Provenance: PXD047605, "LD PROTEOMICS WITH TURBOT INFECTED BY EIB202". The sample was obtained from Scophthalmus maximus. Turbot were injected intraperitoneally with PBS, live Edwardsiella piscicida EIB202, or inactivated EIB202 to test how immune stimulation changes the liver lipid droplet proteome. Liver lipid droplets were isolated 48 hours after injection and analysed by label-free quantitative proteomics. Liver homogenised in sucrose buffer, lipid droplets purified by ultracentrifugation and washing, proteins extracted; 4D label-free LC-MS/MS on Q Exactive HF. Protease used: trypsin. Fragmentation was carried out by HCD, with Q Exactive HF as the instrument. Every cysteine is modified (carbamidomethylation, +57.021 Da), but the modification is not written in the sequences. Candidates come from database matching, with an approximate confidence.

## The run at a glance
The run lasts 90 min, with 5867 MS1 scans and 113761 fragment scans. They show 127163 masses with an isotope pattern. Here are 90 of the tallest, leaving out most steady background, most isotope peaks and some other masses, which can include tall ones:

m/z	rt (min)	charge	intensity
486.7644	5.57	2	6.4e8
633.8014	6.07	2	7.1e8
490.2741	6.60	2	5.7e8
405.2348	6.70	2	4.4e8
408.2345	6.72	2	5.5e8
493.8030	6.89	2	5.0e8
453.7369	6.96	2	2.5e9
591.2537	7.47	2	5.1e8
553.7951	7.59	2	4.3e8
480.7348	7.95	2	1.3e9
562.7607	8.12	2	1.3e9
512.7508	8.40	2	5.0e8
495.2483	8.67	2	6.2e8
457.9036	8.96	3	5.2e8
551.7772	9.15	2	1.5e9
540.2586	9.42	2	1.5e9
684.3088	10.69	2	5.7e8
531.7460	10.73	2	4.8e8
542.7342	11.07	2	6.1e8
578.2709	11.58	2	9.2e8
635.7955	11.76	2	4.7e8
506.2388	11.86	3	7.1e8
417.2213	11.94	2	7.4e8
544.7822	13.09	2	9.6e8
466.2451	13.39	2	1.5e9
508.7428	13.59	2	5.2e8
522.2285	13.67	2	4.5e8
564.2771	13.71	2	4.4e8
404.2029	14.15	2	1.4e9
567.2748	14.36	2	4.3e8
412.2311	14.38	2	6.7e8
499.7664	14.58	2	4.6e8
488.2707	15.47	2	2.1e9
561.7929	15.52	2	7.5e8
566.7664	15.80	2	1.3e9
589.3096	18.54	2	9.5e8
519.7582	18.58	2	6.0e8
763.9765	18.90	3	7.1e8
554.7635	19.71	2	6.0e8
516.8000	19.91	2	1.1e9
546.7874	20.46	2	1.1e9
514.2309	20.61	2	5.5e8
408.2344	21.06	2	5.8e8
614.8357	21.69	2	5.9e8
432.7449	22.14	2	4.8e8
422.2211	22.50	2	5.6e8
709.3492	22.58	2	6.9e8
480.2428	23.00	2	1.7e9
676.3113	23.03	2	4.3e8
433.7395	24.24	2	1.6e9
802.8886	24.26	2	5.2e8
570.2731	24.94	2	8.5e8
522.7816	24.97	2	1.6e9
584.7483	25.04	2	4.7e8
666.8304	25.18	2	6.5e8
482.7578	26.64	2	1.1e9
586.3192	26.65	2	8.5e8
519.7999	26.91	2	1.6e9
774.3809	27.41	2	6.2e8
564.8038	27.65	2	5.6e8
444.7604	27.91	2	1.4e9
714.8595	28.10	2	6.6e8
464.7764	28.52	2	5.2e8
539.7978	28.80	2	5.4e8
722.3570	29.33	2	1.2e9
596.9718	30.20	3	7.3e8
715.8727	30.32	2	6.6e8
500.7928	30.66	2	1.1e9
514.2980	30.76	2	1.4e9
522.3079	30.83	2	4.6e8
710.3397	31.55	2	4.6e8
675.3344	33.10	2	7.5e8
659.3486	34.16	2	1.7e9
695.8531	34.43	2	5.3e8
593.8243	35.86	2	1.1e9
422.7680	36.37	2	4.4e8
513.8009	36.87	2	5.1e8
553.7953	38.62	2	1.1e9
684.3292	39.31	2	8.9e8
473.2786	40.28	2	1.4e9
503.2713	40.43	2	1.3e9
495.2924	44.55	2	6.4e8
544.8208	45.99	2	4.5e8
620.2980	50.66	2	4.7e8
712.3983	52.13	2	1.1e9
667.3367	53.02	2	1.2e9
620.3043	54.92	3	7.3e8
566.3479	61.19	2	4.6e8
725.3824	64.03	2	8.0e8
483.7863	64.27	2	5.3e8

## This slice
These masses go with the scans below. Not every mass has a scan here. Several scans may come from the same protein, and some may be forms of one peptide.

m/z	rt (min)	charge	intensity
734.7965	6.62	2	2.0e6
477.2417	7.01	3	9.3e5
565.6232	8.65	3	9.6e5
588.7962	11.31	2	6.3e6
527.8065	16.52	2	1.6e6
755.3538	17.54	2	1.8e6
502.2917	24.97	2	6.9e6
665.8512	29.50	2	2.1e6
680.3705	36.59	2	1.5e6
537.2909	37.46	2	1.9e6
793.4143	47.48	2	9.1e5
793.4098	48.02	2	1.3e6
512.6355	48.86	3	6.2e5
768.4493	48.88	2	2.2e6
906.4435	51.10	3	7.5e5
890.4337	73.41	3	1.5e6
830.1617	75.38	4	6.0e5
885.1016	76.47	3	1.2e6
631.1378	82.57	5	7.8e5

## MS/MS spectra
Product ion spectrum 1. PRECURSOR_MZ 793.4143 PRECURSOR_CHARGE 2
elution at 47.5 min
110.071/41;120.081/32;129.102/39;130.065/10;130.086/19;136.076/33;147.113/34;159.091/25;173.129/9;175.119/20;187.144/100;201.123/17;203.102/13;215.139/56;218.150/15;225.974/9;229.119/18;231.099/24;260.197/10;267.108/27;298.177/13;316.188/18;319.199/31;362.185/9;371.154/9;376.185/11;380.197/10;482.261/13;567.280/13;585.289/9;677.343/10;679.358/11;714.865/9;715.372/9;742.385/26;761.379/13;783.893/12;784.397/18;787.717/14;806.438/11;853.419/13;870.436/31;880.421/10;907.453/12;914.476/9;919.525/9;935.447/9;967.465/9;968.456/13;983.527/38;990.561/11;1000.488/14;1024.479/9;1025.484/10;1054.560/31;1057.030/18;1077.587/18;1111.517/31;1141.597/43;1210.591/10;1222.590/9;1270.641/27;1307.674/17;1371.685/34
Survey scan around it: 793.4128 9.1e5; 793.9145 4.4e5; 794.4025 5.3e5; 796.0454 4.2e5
Ions assigned:
  187.144 a_2
  215.139 b_2
  1141.597 y_10
  129.102 y_1-18
  983.527 y_8
  1371.685 y_12
  147.113 y_1
  136.076 imm(Y)
  870.436 y_7
  1054.560 y_9
  319.199 y_3
  1270.641 y_11
  742.385 y_6
  231.099 internal TE
  130.086 y_1-17
  316.188 b_3
  784.397 p-18(2+)
  201.123 y_2-17
  218.150 y_2
  482.261 y_4
  298.177 b_3-18
  853.419 y_7-17
  203.102 internal TE-28
  990.561 y_9-64
  806.438 y_7-64
  677.343 y_12-18(2+)
  919.525 y_8-64
  585.289 b_6-18
Candidates, best first: {"TLTESALQM[Oxidation]LYTAK": "99%"}
Further peaks fit a co-eluting peptide: EVFVSGSFNNWATK, 2+, precursor 793.39. Ions: b_2 229.119, b_3 376.185, y_8 967.465, y_10 1111.517, y_11 1210.591

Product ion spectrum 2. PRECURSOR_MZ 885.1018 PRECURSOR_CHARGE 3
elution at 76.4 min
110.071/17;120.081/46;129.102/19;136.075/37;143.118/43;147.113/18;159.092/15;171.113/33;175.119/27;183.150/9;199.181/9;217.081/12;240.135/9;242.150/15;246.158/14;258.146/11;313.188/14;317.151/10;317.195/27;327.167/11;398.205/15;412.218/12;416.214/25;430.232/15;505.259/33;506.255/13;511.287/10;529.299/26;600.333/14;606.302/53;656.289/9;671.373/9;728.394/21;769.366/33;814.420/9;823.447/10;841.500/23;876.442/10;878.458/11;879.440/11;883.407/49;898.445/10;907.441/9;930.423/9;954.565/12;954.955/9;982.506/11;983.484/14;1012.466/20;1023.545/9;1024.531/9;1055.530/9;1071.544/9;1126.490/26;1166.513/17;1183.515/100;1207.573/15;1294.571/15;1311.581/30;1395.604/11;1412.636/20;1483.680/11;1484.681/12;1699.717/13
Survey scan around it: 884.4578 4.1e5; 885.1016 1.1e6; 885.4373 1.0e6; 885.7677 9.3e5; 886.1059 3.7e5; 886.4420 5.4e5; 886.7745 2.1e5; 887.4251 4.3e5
Ions assigned:
  1183.515 y_11
  606.302 y_6
  883.407 y_8
  143.118 a_2
  136.075 imm(Y)
  505.259 y_5
  171.113 b_2
  769.366 y_7
  1311.581 y_12
  317.195 y_3
  175.119 y_1
  1126.490 y_10
  529.299 b_6
  416.214 b_5
  728.394 b_8
  1012.466 y_9
  1412.636 y_13
  1166.513 y_11-17
  398.205 b_5-18
  1294.571 y_12-17
  242.150 internal QL
  246.158 y_2
  313.188 internal IAQ
  600.333 b_7
  1699.717 y_16
  954.565 b_10
  1484.681 y_14 M+1
  217.081 internal SE
  327.167 b_4-18
  258.146 b_3
  879.440 p-17(3+)
  1483.680 y_14
  1395.604 y_13-17
  511.287 b_6-18
  656.289 y_12(2+)
  240.135 b_3-18
  954.955 y_18-17(2+)
Candidates, best first: {"AVSSAIAQLLSEATQGNENYTGMAAR": "99%"}

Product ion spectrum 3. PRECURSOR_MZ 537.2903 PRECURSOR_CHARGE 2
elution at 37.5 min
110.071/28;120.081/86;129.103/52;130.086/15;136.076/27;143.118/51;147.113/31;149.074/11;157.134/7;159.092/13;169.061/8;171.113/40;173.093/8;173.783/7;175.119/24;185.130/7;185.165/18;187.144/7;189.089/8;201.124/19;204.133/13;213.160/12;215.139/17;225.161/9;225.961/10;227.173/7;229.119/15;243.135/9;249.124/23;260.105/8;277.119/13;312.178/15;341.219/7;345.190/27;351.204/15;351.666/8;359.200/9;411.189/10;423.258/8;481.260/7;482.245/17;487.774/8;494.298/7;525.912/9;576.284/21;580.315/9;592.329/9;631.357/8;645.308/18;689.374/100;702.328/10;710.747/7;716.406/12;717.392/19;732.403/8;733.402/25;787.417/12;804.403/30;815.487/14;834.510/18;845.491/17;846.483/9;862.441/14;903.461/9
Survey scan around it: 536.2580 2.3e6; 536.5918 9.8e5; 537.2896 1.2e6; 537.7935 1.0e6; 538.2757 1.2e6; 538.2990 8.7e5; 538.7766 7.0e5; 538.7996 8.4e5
Ions assigned:
  689.374 y_6
  120.081 imm(F)
  143.118 a_2
  171.113 b_2
  804.403 y_7
  345.190 y_6(2+)
  175.119 y_1
  592.329 y_5
  903.461 y_8
Candidates, best first: {"GLVDPAQFAR": "98%"}

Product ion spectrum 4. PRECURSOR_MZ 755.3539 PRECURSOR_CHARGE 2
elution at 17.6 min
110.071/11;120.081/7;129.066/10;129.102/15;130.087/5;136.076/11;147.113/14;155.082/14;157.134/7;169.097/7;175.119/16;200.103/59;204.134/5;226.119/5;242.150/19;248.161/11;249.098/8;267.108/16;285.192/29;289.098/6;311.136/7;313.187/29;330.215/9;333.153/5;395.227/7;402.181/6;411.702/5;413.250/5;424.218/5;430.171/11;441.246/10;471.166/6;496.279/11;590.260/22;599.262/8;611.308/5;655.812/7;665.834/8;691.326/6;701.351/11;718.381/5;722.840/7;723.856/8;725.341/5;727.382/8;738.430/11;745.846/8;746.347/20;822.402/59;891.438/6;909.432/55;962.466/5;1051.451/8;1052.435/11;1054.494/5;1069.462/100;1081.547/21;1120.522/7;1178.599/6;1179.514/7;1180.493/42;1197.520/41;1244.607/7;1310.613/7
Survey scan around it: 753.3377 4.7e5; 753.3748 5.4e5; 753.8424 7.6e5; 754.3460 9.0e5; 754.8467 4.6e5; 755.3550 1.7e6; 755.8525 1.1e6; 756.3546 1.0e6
Ions assigned:
  1069.462 y_9
  822.402 y_7
  200.103 b_3
  909.432 y_8
  1180.493 y_10-17
  1197.520 y_10
  313.187 b_4
  285.192 a_4
  590.260 y_10-18(2+)
  746.347 p-18(2+)
  242.150 internal LQ
  129.102 y_1-18
  147.113 y_1
  496.279 y_4
  1052.435 y_9-17
  248.161 y_2
  129.066 b_2
  441.246 b_5
  599.262 y_10(2+)
  1051.451 y_9-18
  1310.613 y_11
  120.081 imm(F)
  1179.514 y_10-18
  655.812 y_11(2+)
  395.227 y_3
  691.326 y_12(2+)
  289.098 internal QC
  402.181 internal LQC
  725.341 y_6
  413.250 a_5
  611.308 y_5
  424.218 b_5-17
  130.087 y_1-17
  411.702 y_7(2+)
Candidates, best first: {"AGALQCSPNDTFTK": "99%"}

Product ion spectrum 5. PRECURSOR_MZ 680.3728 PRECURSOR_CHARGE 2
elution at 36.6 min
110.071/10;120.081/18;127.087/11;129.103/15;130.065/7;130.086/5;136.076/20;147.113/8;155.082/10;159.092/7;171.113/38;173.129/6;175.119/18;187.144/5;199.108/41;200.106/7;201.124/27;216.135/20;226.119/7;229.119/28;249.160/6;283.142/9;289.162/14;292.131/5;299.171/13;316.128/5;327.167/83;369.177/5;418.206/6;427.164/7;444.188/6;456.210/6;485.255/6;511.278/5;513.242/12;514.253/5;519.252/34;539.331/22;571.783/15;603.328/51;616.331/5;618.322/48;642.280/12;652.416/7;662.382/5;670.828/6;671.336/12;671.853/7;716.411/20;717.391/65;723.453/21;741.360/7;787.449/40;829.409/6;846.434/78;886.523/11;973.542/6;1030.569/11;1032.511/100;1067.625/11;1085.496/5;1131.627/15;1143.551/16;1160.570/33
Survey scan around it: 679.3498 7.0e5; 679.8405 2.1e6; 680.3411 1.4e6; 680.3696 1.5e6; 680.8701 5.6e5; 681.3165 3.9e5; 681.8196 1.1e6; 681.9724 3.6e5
Ions assigned:
  603.328 y_5
  787.449 y_7
  229.119 b_2
  201.124 a_2
  539.331 y_5-64
  723.453 y_7-64
  716.411 y_6
  175.119 y_1
  1131.627 y_11
  886.523 y_8
  1067.625 y_11-64
  1030.569 y_10
  671.853 p-17(2+)
  652.416 y_6-64
  973.542 y_9
  456.210 b_5-18
  369.177 b_4-18
Candidates, best first: {"VETGSVALPAIM[Oxidation]R": "90%"}

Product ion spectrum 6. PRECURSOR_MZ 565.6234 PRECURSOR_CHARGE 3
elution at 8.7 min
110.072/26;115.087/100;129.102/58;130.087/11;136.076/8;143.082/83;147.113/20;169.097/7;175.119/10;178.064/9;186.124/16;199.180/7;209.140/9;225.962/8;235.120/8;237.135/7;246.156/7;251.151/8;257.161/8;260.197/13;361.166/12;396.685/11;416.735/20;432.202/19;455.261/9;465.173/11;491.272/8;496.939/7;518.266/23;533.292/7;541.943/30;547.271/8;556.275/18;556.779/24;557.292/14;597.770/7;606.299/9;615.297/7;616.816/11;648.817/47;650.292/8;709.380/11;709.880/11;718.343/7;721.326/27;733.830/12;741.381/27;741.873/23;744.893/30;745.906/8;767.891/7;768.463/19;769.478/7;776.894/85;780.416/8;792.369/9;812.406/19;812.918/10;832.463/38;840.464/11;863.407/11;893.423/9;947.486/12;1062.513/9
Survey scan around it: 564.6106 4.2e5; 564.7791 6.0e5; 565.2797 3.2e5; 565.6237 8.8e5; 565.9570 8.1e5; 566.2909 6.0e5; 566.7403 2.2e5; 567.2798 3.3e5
Ions assigned:
  115.087 a_2
  776.894 y_14(2+)
  143.082 b_2
  129.102 y_1-18
  648.817 y_11(2+)
  832.463 y_7
  744.893 y_14-64(2+)
  541.943 y_15(3+)
  741.381 y_13(2+)
  110.072 imm(H)
  518.266 y_14(3+)
  416.735 y_7(2+)
  147.113 y_1
  768.463 y_7-64
  432.202 b_9(2+)
  812.406 y_15(2+)
  186.124 a_3
  260.197 y_2
  947.486 y_8
  709.880 y_13-64(2+) M+1
  465.173 internal PHDD
  709.380 y_13-64(2+)
  130.087 y_1-17
  616.816 y_11-64(2+)
  863.407 b_9
  1062.513 y_9
  780.416 y_15-64(2+)
  257.161 internal AGK
  235.120 internal PH
  718.343 b_14(2+)
  767.891 y_14-18(2+)
  597.770 b_12(2+)
Candidates, best first: {"AAAGKPHDDPSM[Oxidation]LQLK": "99%"}

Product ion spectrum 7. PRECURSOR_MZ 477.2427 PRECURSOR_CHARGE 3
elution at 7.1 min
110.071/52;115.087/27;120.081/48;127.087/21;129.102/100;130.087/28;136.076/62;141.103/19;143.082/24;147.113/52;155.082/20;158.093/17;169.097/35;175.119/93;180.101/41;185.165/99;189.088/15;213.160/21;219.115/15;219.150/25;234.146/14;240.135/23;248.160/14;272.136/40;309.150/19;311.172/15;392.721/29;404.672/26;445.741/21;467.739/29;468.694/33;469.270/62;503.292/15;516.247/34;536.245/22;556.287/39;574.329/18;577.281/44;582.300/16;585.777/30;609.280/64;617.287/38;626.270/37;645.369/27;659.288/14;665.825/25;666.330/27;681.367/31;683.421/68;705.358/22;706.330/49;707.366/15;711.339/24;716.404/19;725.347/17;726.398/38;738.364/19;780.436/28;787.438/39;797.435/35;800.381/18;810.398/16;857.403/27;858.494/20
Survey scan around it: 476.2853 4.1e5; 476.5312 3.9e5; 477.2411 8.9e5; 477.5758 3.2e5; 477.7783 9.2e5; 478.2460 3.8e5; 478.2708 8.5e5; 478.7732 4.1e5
Ions assigned:
  129.102 y_1-18
  185.165 a_2
  609.280 y_12(2+)
  110.071 imm(H)
  147.113 y_1
  577.281 y_12-64(2+)
  556.287 y_5
  726.398 y_7
  797.435 y_8
  516.247 y_10(2+)
  130.087 y_1-17
  666.330 y_13(2+) M+1
  665.825 y_13(2+)
  213.160 b_2
Candidates, best first: {"VLGESM[Oxidation]AGISHNAK": "99%"}
Further peaks fit a co-eluting peptide: RDPVNVVR, 2+, precursor 477.78. Ions: y_1 175.119, b_2 272.136, b_5 582.300, b_6 681.367, y_6 683.421, b_7 780.436

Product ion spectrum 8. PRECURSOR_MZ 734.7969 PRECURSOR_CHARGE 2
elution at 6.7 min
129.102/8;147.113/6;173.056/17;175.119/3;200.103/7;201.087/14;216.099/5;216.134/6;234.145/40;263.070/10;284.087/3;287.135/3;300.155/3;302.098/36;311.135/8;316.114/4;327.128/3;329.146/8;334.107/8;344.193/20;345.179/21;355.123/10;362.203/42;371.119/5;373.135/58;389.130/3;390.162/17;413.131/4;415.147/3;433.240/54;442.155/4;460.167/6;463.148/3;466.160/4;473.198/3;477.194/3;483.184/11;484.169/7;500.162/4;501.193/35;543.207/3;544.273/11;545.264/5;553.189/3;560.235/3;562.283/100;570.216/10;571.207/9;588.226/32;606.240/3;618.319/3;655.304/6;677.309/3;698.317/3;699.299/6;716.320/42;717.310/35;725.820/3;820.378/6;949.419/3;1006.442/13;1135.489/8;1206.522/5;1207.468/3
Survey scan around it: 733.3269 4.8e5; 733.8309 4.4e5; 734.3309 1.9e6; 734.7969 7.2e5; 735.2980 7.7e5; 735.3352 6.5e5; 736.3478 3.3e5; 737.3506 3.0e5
Ions assigned:
  716.320 y_6-17
  1006.442 y_9
  263.070 b_2
  1135.489 y_10
  334.107 b_3
  820.378 y_7
  1206.522 y_11
  463.148 b_4
  949.419 y_8
  175.119 y_1
  618.319 y_5
Candidates, best first: {"M[Oxidation]DAEGESDLENSR": "90%"}

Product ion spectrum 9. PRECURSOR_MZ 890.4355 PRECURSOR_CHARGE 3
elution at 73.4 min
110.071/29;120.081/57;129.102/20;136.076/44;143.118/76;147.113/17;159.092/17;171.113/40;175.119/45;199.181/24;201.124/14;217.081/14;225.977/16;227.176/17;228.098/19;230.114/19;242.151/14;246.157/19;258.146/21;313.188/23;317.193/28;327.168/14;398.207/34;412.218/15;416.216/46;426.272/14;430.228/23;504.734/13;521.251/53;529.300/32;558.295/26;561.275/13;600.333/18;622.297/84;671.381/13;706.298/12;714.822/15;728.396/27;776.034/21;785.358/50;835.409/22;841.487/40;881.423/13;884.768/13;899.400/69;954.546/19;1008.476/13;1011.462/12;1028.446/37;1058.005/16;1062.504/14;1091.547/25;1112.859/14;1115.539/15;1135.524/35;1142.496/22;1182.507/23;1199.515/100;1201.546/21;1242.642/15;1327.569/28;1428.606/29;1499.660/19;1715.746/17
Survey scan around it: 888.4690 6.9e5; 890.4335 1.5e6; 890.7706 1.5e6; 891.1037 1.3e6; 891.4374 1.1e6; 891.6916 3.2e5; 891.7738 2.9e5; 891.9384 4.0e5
Relative to scan 2, the neutral mass is about 16.00 Da heavier. The peaks in common include that scan's b_5, b_6, b_7, b_8, b_10, y_1, y_2 and y_3. Moved by the same mass: scan 2's y_5 to 521.251, y_6 to 622.297, y_7 to 785.358, y_8 to 899.400, y_9 to 1028.446.
Ions assigned:
  1199.515 y_11
  622.297 y_6
  143.118 a_2
  899.400 y_8
  521.251 y_5
  785.358 y_7
  416.216 b_5
  175.119 y_1
  136.076 imm(Y)
  171.113 b_2
  841.487 b_9
  1028.446 y_9
  398.207 b_5-18
  529.300 b_6
  1428.606 y_13
  1327.569 y_12
  317.193 y_3
  728.396 b_8
  199.181 internal LL-28
  1182.507 y_11-17
  313.188 internal IAQ
  835.409 y_8-64
  1142.496 y_10
  258.146 b_3
  954.546 b_10
  1499.660 y_14
  246.157 y_2
  230.114 internal TQ
  600.333 b_7
  1715.746 y_16
  227.176 internal LL
  714.822 y_13(2+)
  1062.504 y_20-17(2+)
  201.124 internal LS
  327.168 b_4-18
  242.151 internal QL
  426.272 internal IAQL
  217.081 internal SE
  884.768 p-17(3+)
  706.298 y_13-17(2+)
Candidates, best first: {"AVSSAIAQLLSEATQGNENYTGM[Oxidation]AAR": "99%"}

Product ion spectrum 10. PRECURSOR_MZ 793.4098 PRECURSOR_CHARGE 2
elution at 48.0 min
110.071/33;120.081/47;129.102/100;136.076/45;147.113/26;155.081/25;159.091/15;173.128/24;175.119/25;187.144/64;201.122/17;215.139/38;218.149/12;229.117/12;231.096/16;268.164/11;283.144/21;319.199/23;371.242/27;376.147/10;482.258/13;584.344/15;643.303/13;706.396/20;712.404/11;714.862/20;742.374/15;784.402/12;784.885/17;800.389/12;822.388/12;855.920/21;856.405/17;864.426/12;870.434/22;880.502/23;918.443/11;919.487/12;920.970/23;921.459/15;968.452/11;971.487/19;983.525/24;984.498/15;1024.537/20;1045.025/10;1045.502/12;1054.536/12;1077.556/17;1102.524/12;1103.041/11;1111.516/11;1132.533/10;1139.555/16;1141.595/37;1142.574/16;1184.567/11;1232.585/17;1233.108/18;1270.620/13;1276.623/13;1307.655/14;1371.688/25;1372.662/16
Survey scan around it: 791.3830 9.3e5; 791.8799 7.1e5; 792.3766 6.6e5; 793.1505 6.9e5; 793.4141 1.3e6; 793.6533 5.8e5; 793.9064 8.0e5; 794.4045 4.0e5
The same precursor as scan 1. Recurring here: scan 1's y_3, y_4, y_6, y_7, y_8, y_10, y_11 and y_12.
Ions assigned:
  129.102 y_1-18
  187.144 a_2
  136.076 imm(Y)
  215.139 b_2
  1141.595 y_10
  147.113 y_1
  1371.688 y_12
  983.525 y_8
  319.199 y_3
  870.434 y_7
  201.122 y_2-17
  784.885 p-17(2+)
  742.374 y_6
  1270.620 y_11
  482.258 y_4
  218.149 y_2
  784.402 p-18(2+)
Candidates, best first: {"TLTESALQM[Oxidation]LYTAK": "99%"}
Further peaks fit a co-eluting peptide: YFKPGLPYDFTIQVSHHDGSPAQNVPVR, 4+, precursor 793.15. Ions: y_1 175.119, y_3 371.242, b_6 706.396, y_6 712.404, y_8 880.502

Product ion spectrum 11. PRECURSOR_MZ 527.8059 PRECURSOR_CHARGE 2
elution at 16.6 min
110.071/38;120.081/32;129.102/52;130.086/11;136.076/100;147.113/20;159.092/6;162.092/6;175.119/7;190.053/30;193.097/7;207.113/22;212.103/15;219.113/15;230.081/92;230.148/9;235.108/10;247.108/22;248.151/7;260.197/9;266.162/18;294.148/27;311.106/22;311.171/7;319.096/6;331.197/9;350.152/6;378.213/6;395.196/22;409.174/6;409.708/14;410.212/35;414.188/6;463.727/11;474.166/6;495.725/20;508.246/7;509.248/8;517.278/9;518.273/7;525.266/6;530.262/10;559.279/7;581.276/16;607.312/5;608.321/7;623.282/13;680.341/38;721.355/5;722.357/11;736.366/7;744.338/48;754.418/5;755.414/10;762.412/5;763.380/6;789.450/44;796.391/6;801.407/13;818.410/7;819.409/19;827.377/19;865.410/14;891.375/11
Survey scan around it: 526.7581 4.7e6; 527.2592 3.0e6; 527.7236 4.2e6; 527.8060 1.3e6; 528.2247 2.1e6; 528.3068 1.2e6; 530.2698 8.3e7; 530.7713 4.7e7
Ions assigned:
  129.102 y_1-18
  789.450 y_7
  110.071 imm(H)
  120.081 imm(F)
  147.113 y_1
  266.162 b_2
  130.086 y_1-17
  260.197 y_2
  248.151 b_2-18
Candidates, best first: {"HKPGFLDLK": "35%"}
Further peaks fit a co-eluting peptide: FSPNVVDM[Oxidation]K, 2+, precursor 526.76. Ions: b_2 235.108, y_2 294.148, y_3 409.174, y_4 508.246, y_5 607.312, y_6 721.355, y_7 818.410

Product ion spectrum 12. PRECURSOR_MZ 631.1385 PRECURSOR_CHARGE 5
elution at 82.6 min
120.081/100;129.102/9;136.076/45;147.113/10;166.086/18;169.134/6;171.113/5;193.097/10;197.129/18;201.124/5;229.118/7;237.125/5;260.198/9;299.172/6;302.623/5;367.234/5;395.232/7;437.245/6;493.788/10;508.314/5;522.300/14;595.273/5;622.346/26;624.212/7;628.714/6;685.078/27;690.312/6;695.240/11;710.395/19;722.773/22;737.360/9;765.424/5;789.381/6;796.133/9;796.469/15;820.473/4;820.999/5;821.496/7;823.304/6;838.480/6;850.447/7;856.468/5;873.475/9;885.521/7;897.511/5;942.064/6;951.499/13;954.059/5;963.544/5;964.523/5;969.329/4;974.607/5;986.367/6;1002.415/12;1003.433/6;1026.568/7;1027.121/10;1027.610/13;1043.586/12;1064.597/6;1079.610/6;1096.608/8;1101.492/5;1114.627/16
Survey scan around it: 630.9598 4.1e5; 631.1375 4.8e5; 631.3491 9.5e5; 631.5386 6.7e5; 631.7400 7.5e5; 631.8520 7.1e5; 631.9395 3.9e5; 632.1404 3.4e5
Ions assigned:
  136.076 imm(Y)
  685.078 y_18(3+)
  722.773 y_19(3+)
  710.395 y_6
  796.469 y_21(3+) M+1
  695.240 b_6
  1027.121 y_18(2+)
  147.113 y_1
  193.097 a_2
  260.198 y_2
  129.102 y_1-18
  796.133 y_21(3+)
  624.212 b_5
  885.521 y_15(2+)
  821.496 y_14(2+) M+1
  823.304 b_8
  986.367 b_9
  838.480 y_7
  1079.610 y_9
  942.064 y_16(2+)
  820.999 y_14(2+)
  820.473 y_7-18
  969.329 b_9-17
Candidates, best first: {"YGNECAAGYLGLLEHVLVIIQKPTHDLK": "99%"}
Further peaks fit a co-eluting peptide: EADFVQVVEFMDEGFK, 3+, precursor 630.63. Ions: y_5 595.273, b_6 690.312, b_7 789.381, y_9 1101.492

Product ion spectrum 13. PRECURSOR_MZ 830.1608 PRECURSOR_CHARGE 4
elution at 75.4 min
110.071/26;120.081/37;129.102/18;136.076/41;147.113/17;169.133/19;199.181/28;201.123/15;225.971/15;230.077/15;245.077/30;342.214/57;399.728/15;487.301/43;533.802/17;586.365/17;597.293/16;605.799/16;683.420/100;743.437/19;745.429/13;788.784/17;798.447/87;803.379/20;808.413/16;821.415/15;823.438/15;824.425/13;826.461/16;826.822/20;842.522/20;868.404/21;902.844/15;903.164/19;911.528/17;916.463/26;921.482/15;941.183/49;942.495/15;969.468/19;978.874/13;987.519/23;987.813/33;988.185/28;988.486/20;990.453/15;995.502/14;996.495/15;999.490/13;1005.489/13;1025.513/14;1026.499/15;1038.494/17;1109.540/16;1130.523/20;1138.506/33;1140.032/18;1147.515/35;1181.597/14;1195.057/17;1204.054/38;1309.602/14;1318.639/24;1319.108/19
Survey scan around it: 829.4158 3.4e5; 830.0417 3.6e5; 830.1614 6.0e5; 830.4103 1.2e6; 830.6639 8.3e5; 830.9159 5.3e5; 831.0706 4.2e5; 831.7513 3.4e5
Ions assigned:
  683.420 y_7
  798.447 y_8
  342.214 y_7(2+)
  487.301 y_5
  1204.054 b_22(2+)
  1147.515 b_21(2+)
  1138.506 b_21-18(2+)
  245.077 b_2
  110.071 imm(H)
  586.365 y_6
  911.528 y_9
  1195.057 b_22-18(2+)
  399.728 y_8(2+)
  1309.602 b_24-17(2+)
Candidates, best first: {"EDISMENLHGQMAASVHEISNLIDPVAVAAR": "90%"}

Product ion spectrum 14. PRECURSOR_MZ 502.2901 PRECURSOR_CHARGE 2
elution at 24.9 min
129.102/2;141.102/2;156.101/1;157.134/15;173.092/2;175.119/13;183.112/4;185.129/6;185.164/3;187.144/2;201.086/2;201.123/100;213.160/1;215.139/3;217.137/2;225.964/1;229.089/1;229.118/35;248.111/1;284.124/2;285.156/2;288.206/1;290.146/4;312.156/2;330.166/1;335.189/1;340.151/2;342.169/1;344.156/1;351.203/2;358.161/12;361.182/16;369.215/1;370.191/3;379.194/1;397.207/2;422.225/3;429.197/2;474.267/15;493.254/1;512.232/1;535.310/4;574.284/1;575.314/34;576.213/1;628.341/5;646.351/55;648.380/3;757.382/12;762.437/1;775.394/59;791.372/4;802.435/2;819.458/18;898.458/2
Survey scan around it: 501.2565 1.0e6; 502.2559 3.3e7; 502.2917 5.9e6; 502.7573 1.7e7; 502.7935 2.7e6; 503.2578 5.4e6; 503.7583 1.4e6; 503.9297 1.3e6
Ions assigned:
  819.458 y_8
  157.134 a_2
  185.129 b_2
  535.310 y_5
  422.225 y_4
  129.102 y_1-18
  802.435 y_8-17
  762.437 y_7
Candidates, best first: {"ALGNLISSTK": "90%"}
Further peaks fit a co-eluting peptide: DLEATLADR, 2+, precursor 502.25. Ions: y_1 175.119, b_2 229.118, y_2 290.146, b_3 358.161, y_3 361.182, b_4 429.197, y_4 474.267, y_5 575.314, y_6 646.351, y_7 775.394

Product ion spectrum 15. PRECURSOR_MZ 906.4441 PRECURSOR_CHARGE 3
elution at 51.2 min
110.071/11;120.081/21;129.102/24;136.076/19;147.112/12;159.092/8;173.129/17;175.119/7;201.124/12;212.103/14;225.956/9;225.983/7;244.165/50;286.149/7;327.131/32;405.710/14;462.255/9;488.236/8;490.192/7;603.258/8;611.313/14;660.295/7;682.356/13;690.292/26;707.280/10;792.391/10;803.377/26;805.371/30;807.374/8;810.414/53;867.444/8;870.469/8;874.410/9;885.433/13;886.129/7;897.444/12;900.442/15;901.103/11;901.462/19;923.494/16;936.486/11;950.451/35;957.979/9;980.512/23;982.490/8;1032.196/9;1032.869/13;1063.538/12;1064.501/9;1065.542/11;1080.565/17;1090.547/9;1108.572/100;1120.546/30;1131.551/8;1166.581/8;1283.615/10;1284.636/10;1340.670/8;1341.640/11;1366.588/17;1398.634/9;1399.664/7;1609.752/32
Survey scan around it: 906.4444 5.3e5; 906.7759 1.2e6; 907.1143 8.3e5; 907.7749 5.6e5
Ions assigned:
  1108.572 b_10
  810.414 b_7
  244.165 y_2
  950.451 y_8
  1609.752 y_14
  327.131 internal PND
  1120.546 y_10
  805.371 y_14(2+)
  690.292 y_6
  803.377 y_7
  129.102 y_1-18
  980.512 b_9
  120.081 imm(F)
  136.076 imm(Y)
  173.129 internal LS-28
  923.494 b_8
  900.442 p-18(3+)
  611.313 b_5
  405.710 b_7(2+)
  212.103 internal PN
  682.356 b_6
  201.124 internal LS
  147.112 y_1
  1063.538 y_9
  792.391 b_7-18
  1283.615 y_11
  1398.634 y_12
  1090.547 b_10-18
  462.255 b_8(2+)
  957.979 b_17(2+)
  488.236 y_4
  603.258 y_5
  490.192 internal PNDY
  286.149 b_2
  660.295 internal PNDYGL
Candidates, best first: {"ERVPEAQLGQPNDYGLFLSDEDPK": "99%"}

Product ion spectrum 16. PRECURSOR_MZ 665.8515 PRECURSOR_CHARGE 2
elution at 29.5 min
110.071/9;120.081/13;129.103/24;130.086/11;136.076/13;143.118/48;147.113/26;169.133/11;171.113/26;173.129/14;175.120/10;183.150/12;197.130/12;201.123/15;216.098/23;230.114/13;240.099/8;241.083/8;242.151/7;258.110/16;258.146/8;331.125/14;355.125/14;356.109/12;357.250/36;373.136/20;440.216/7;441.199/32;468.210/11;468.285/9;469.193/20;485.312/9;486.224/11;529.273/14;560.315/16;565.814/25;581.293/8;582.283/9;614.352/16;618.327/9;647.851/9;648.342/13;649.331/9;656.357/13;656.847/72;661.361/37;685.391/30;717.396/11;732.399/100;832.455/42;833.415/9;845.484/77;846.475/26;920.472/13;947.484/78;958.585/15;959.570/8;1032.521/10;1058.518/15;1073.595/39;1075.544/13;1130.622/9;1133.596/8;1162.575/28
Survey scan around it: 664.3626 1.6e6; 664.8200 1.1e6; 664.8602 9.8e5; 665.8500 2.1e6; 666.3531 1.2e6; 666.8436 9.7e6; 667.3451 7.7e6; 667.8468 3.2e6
Ions assigned:
  732.399 y_7
  845.484 y_8
  656.847 p-18(2+)
  1073.595 y_10
  661.361 y_6
  373.136 b_3
  469.193 b_4-17
  560.315 y_5
  258.110 b_2
  355.125 b_3-18
  230.114 a_2
  356.109 b_3-17
  486.224 b_4
  468.210 b_4-18
  175.120 y_1
  582.283 b_5-17
  241.083 b_2-17
  240.099 b_2-18
  581.293 b_5-18
Candidates, best first: {"QEDIIATANLSR": "99%"}
Further peaks fit a co-eluting peptide: GLSQDFAEQPIK, 2+, precursor 666.84. Ions: y_1 147.113, b_2 171.113, b_3 258.146, y_3 357.250, y_5 614.352, y_6 685.391, y_7 832.455, y_8 947.484, y_9 1075.544, y_10 1162.575

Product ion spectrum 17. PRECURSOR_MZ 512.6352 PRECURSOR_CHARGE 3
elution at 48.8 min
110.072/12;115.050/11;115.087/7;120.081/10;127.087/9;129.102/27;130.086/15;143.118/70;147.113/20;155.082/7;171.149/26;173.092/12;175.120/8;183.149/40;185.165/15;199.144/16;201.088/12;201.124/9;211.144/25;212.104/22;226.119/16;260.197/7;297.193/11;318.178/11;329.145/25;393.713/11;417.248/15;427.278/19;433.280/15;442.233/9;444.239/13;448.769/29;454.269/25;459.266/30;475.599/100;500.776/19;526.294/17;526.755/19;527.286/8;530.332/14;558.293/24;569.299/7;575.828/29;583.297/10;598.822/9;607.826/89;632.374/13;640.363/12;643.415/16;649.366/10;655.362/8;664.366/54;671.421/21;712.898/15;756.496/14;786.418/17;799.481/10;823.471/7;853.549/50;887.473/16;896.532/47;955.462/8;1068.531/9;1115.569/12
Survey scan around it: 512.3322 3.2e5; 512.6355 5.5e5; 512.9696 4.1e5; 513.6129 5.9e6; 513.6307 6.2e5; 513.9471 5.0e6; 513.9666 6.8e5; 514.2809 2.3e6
Ions assigned:
  896.532 y_8
  459.266 y_4
  448.769 y_8(2+)
  171.149 a_2
  671.421 y_6
  199.144 b_2
  640.363 b_6
  799.481 y_7
  527.286 b_5
  175.120 y_1
Candidates, best first: {"VVAEQIPQLVQGVR": "99%"}

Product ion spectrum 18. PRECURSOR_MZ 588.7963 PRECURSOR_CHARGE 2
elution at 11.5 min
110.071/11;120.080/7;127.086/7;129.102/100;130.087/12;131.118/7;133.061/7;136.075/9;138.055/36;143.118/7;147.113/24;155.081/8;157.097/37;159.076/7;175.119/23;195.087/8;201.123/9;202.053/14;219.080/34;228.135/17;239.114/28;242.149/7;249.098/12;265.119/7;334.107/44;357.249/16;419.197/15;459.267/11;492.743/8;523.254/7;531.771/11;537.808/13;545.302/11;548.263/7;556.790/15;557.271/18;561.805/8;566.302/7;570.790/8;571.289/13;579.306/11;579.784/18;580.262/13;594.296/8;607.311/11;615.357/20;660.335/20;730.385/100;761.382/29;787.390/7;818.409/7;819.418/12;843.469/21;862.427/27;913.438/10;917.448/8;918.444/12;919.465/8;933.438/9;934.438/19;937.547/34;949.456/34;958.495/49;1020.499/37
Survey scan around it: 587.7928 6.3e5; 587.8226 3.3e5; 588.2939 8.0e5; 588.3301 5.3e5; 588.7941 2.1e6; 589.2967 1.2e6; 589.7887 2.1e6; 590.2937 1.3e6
Ions assigned:
  129.102 a_2
  157.097 b_2
  1020.499 y_10
  949.456 y_9
  761.382 y_7
  862.427 y_8
  175.119 y_1
  660.335 y_6
  579.784 p-18(2+)
  228.135 b_3
  545.302 y_5
  913.438 b_10-18
Candidates, best first: {"GVASTTDDALAR": "99%"}

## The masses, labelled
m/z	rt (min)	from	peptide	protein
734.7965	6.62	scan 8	M[Oxidation]DAEGESDLENSR	Talin-1 (A0A8D3AHD5)
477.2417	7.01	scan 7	VLGESM[Oxidation]AGISHNAK	Talin-1 (A0A8D3AHD5)
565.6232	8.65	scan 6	AAAGKPHDDPSM[Oxidation]LQLK	Talin-1 (A0A8D3AHD5)
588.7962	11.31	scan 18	GVASTTDDALAR	Talin-1 (A0A8D3AHD5)
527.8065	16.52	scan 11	HKPGFLDLK (only a guess)	Talin-1 (A0A8D3AHD5), if the peptide is right
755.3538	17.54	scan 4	AGALQCSPNDTFTK	Talin-1 (A0A8D3AHD5)
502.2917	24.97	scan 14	ALGNLISSTK	Talin-1 (A0A8D3AHD5)
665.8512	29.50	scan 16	QEDIIATANLSR	Talin-1 (A0A8D3AHD5)
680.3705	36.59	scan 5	VETGSVALPAIM[Oxidation]R	Talin-1 (A0A8D3AHD5)
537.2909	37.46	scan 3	GLVDPAQFAR	Talin-1 (A0A8D3AHD5)
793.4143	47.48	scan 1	TLTESALQM[Oxidation]LYTAK	Talin-1 (A0A8D3AHD5)
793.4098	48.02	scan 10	TLTESALQM[Oxidation]LYTAK	Talin-1 (A0A8D3AHD5)
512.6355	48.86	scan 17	VVAEQIPQLVQGVR	Talin-1 (A0A8D3AHD5)
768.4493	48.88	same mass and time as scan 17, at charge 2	VVAEQIPQLVQGVR	Talin-1 (A0A8D3AHD5)
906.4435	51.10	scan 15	ERVPEAQLGQPNDYGLFLSDEDPK	Talin-1 (A0A8D3AHD5)
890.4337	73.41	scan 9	AVSSAIAQLLSEATQGNENYTGM[Oxidation]AAR	Talin-1 (A0A8D3AHD5)
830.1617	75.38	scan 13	EDISMENLHGQMAASVHEISNLIDPVAVAAR	Talin-1 (A0A8D3AHD5)
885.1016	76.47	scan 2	AVSSAIAQLLSEATQGNENYTGMAAR	Talin-1 (A0A8D3AHD5)
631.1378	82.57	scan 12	YGNECAAGYLGLLEHVLVIIQKPTHDLK	Talin-1 (A0A8D3AHD5)

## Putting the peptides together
- Scans 1, 2, 3, 4, 5, 6, 7, 8, 9, 10, 12, 13, 14, 15, 16, 17 and 18: 15 peptides of Talin-1 (A0A8D3AHD5). These scans cover residues 34-57, 442-454, 832-844, 938-951, 1077-1102, 1117-1128, 1382-1395, 1440-1449, 1640-1670, 1716-1729, 1882-1895, 2038-2063, 2146-2157 and 2187-2214 of its 2491 residues. Scan 11 may belong here too.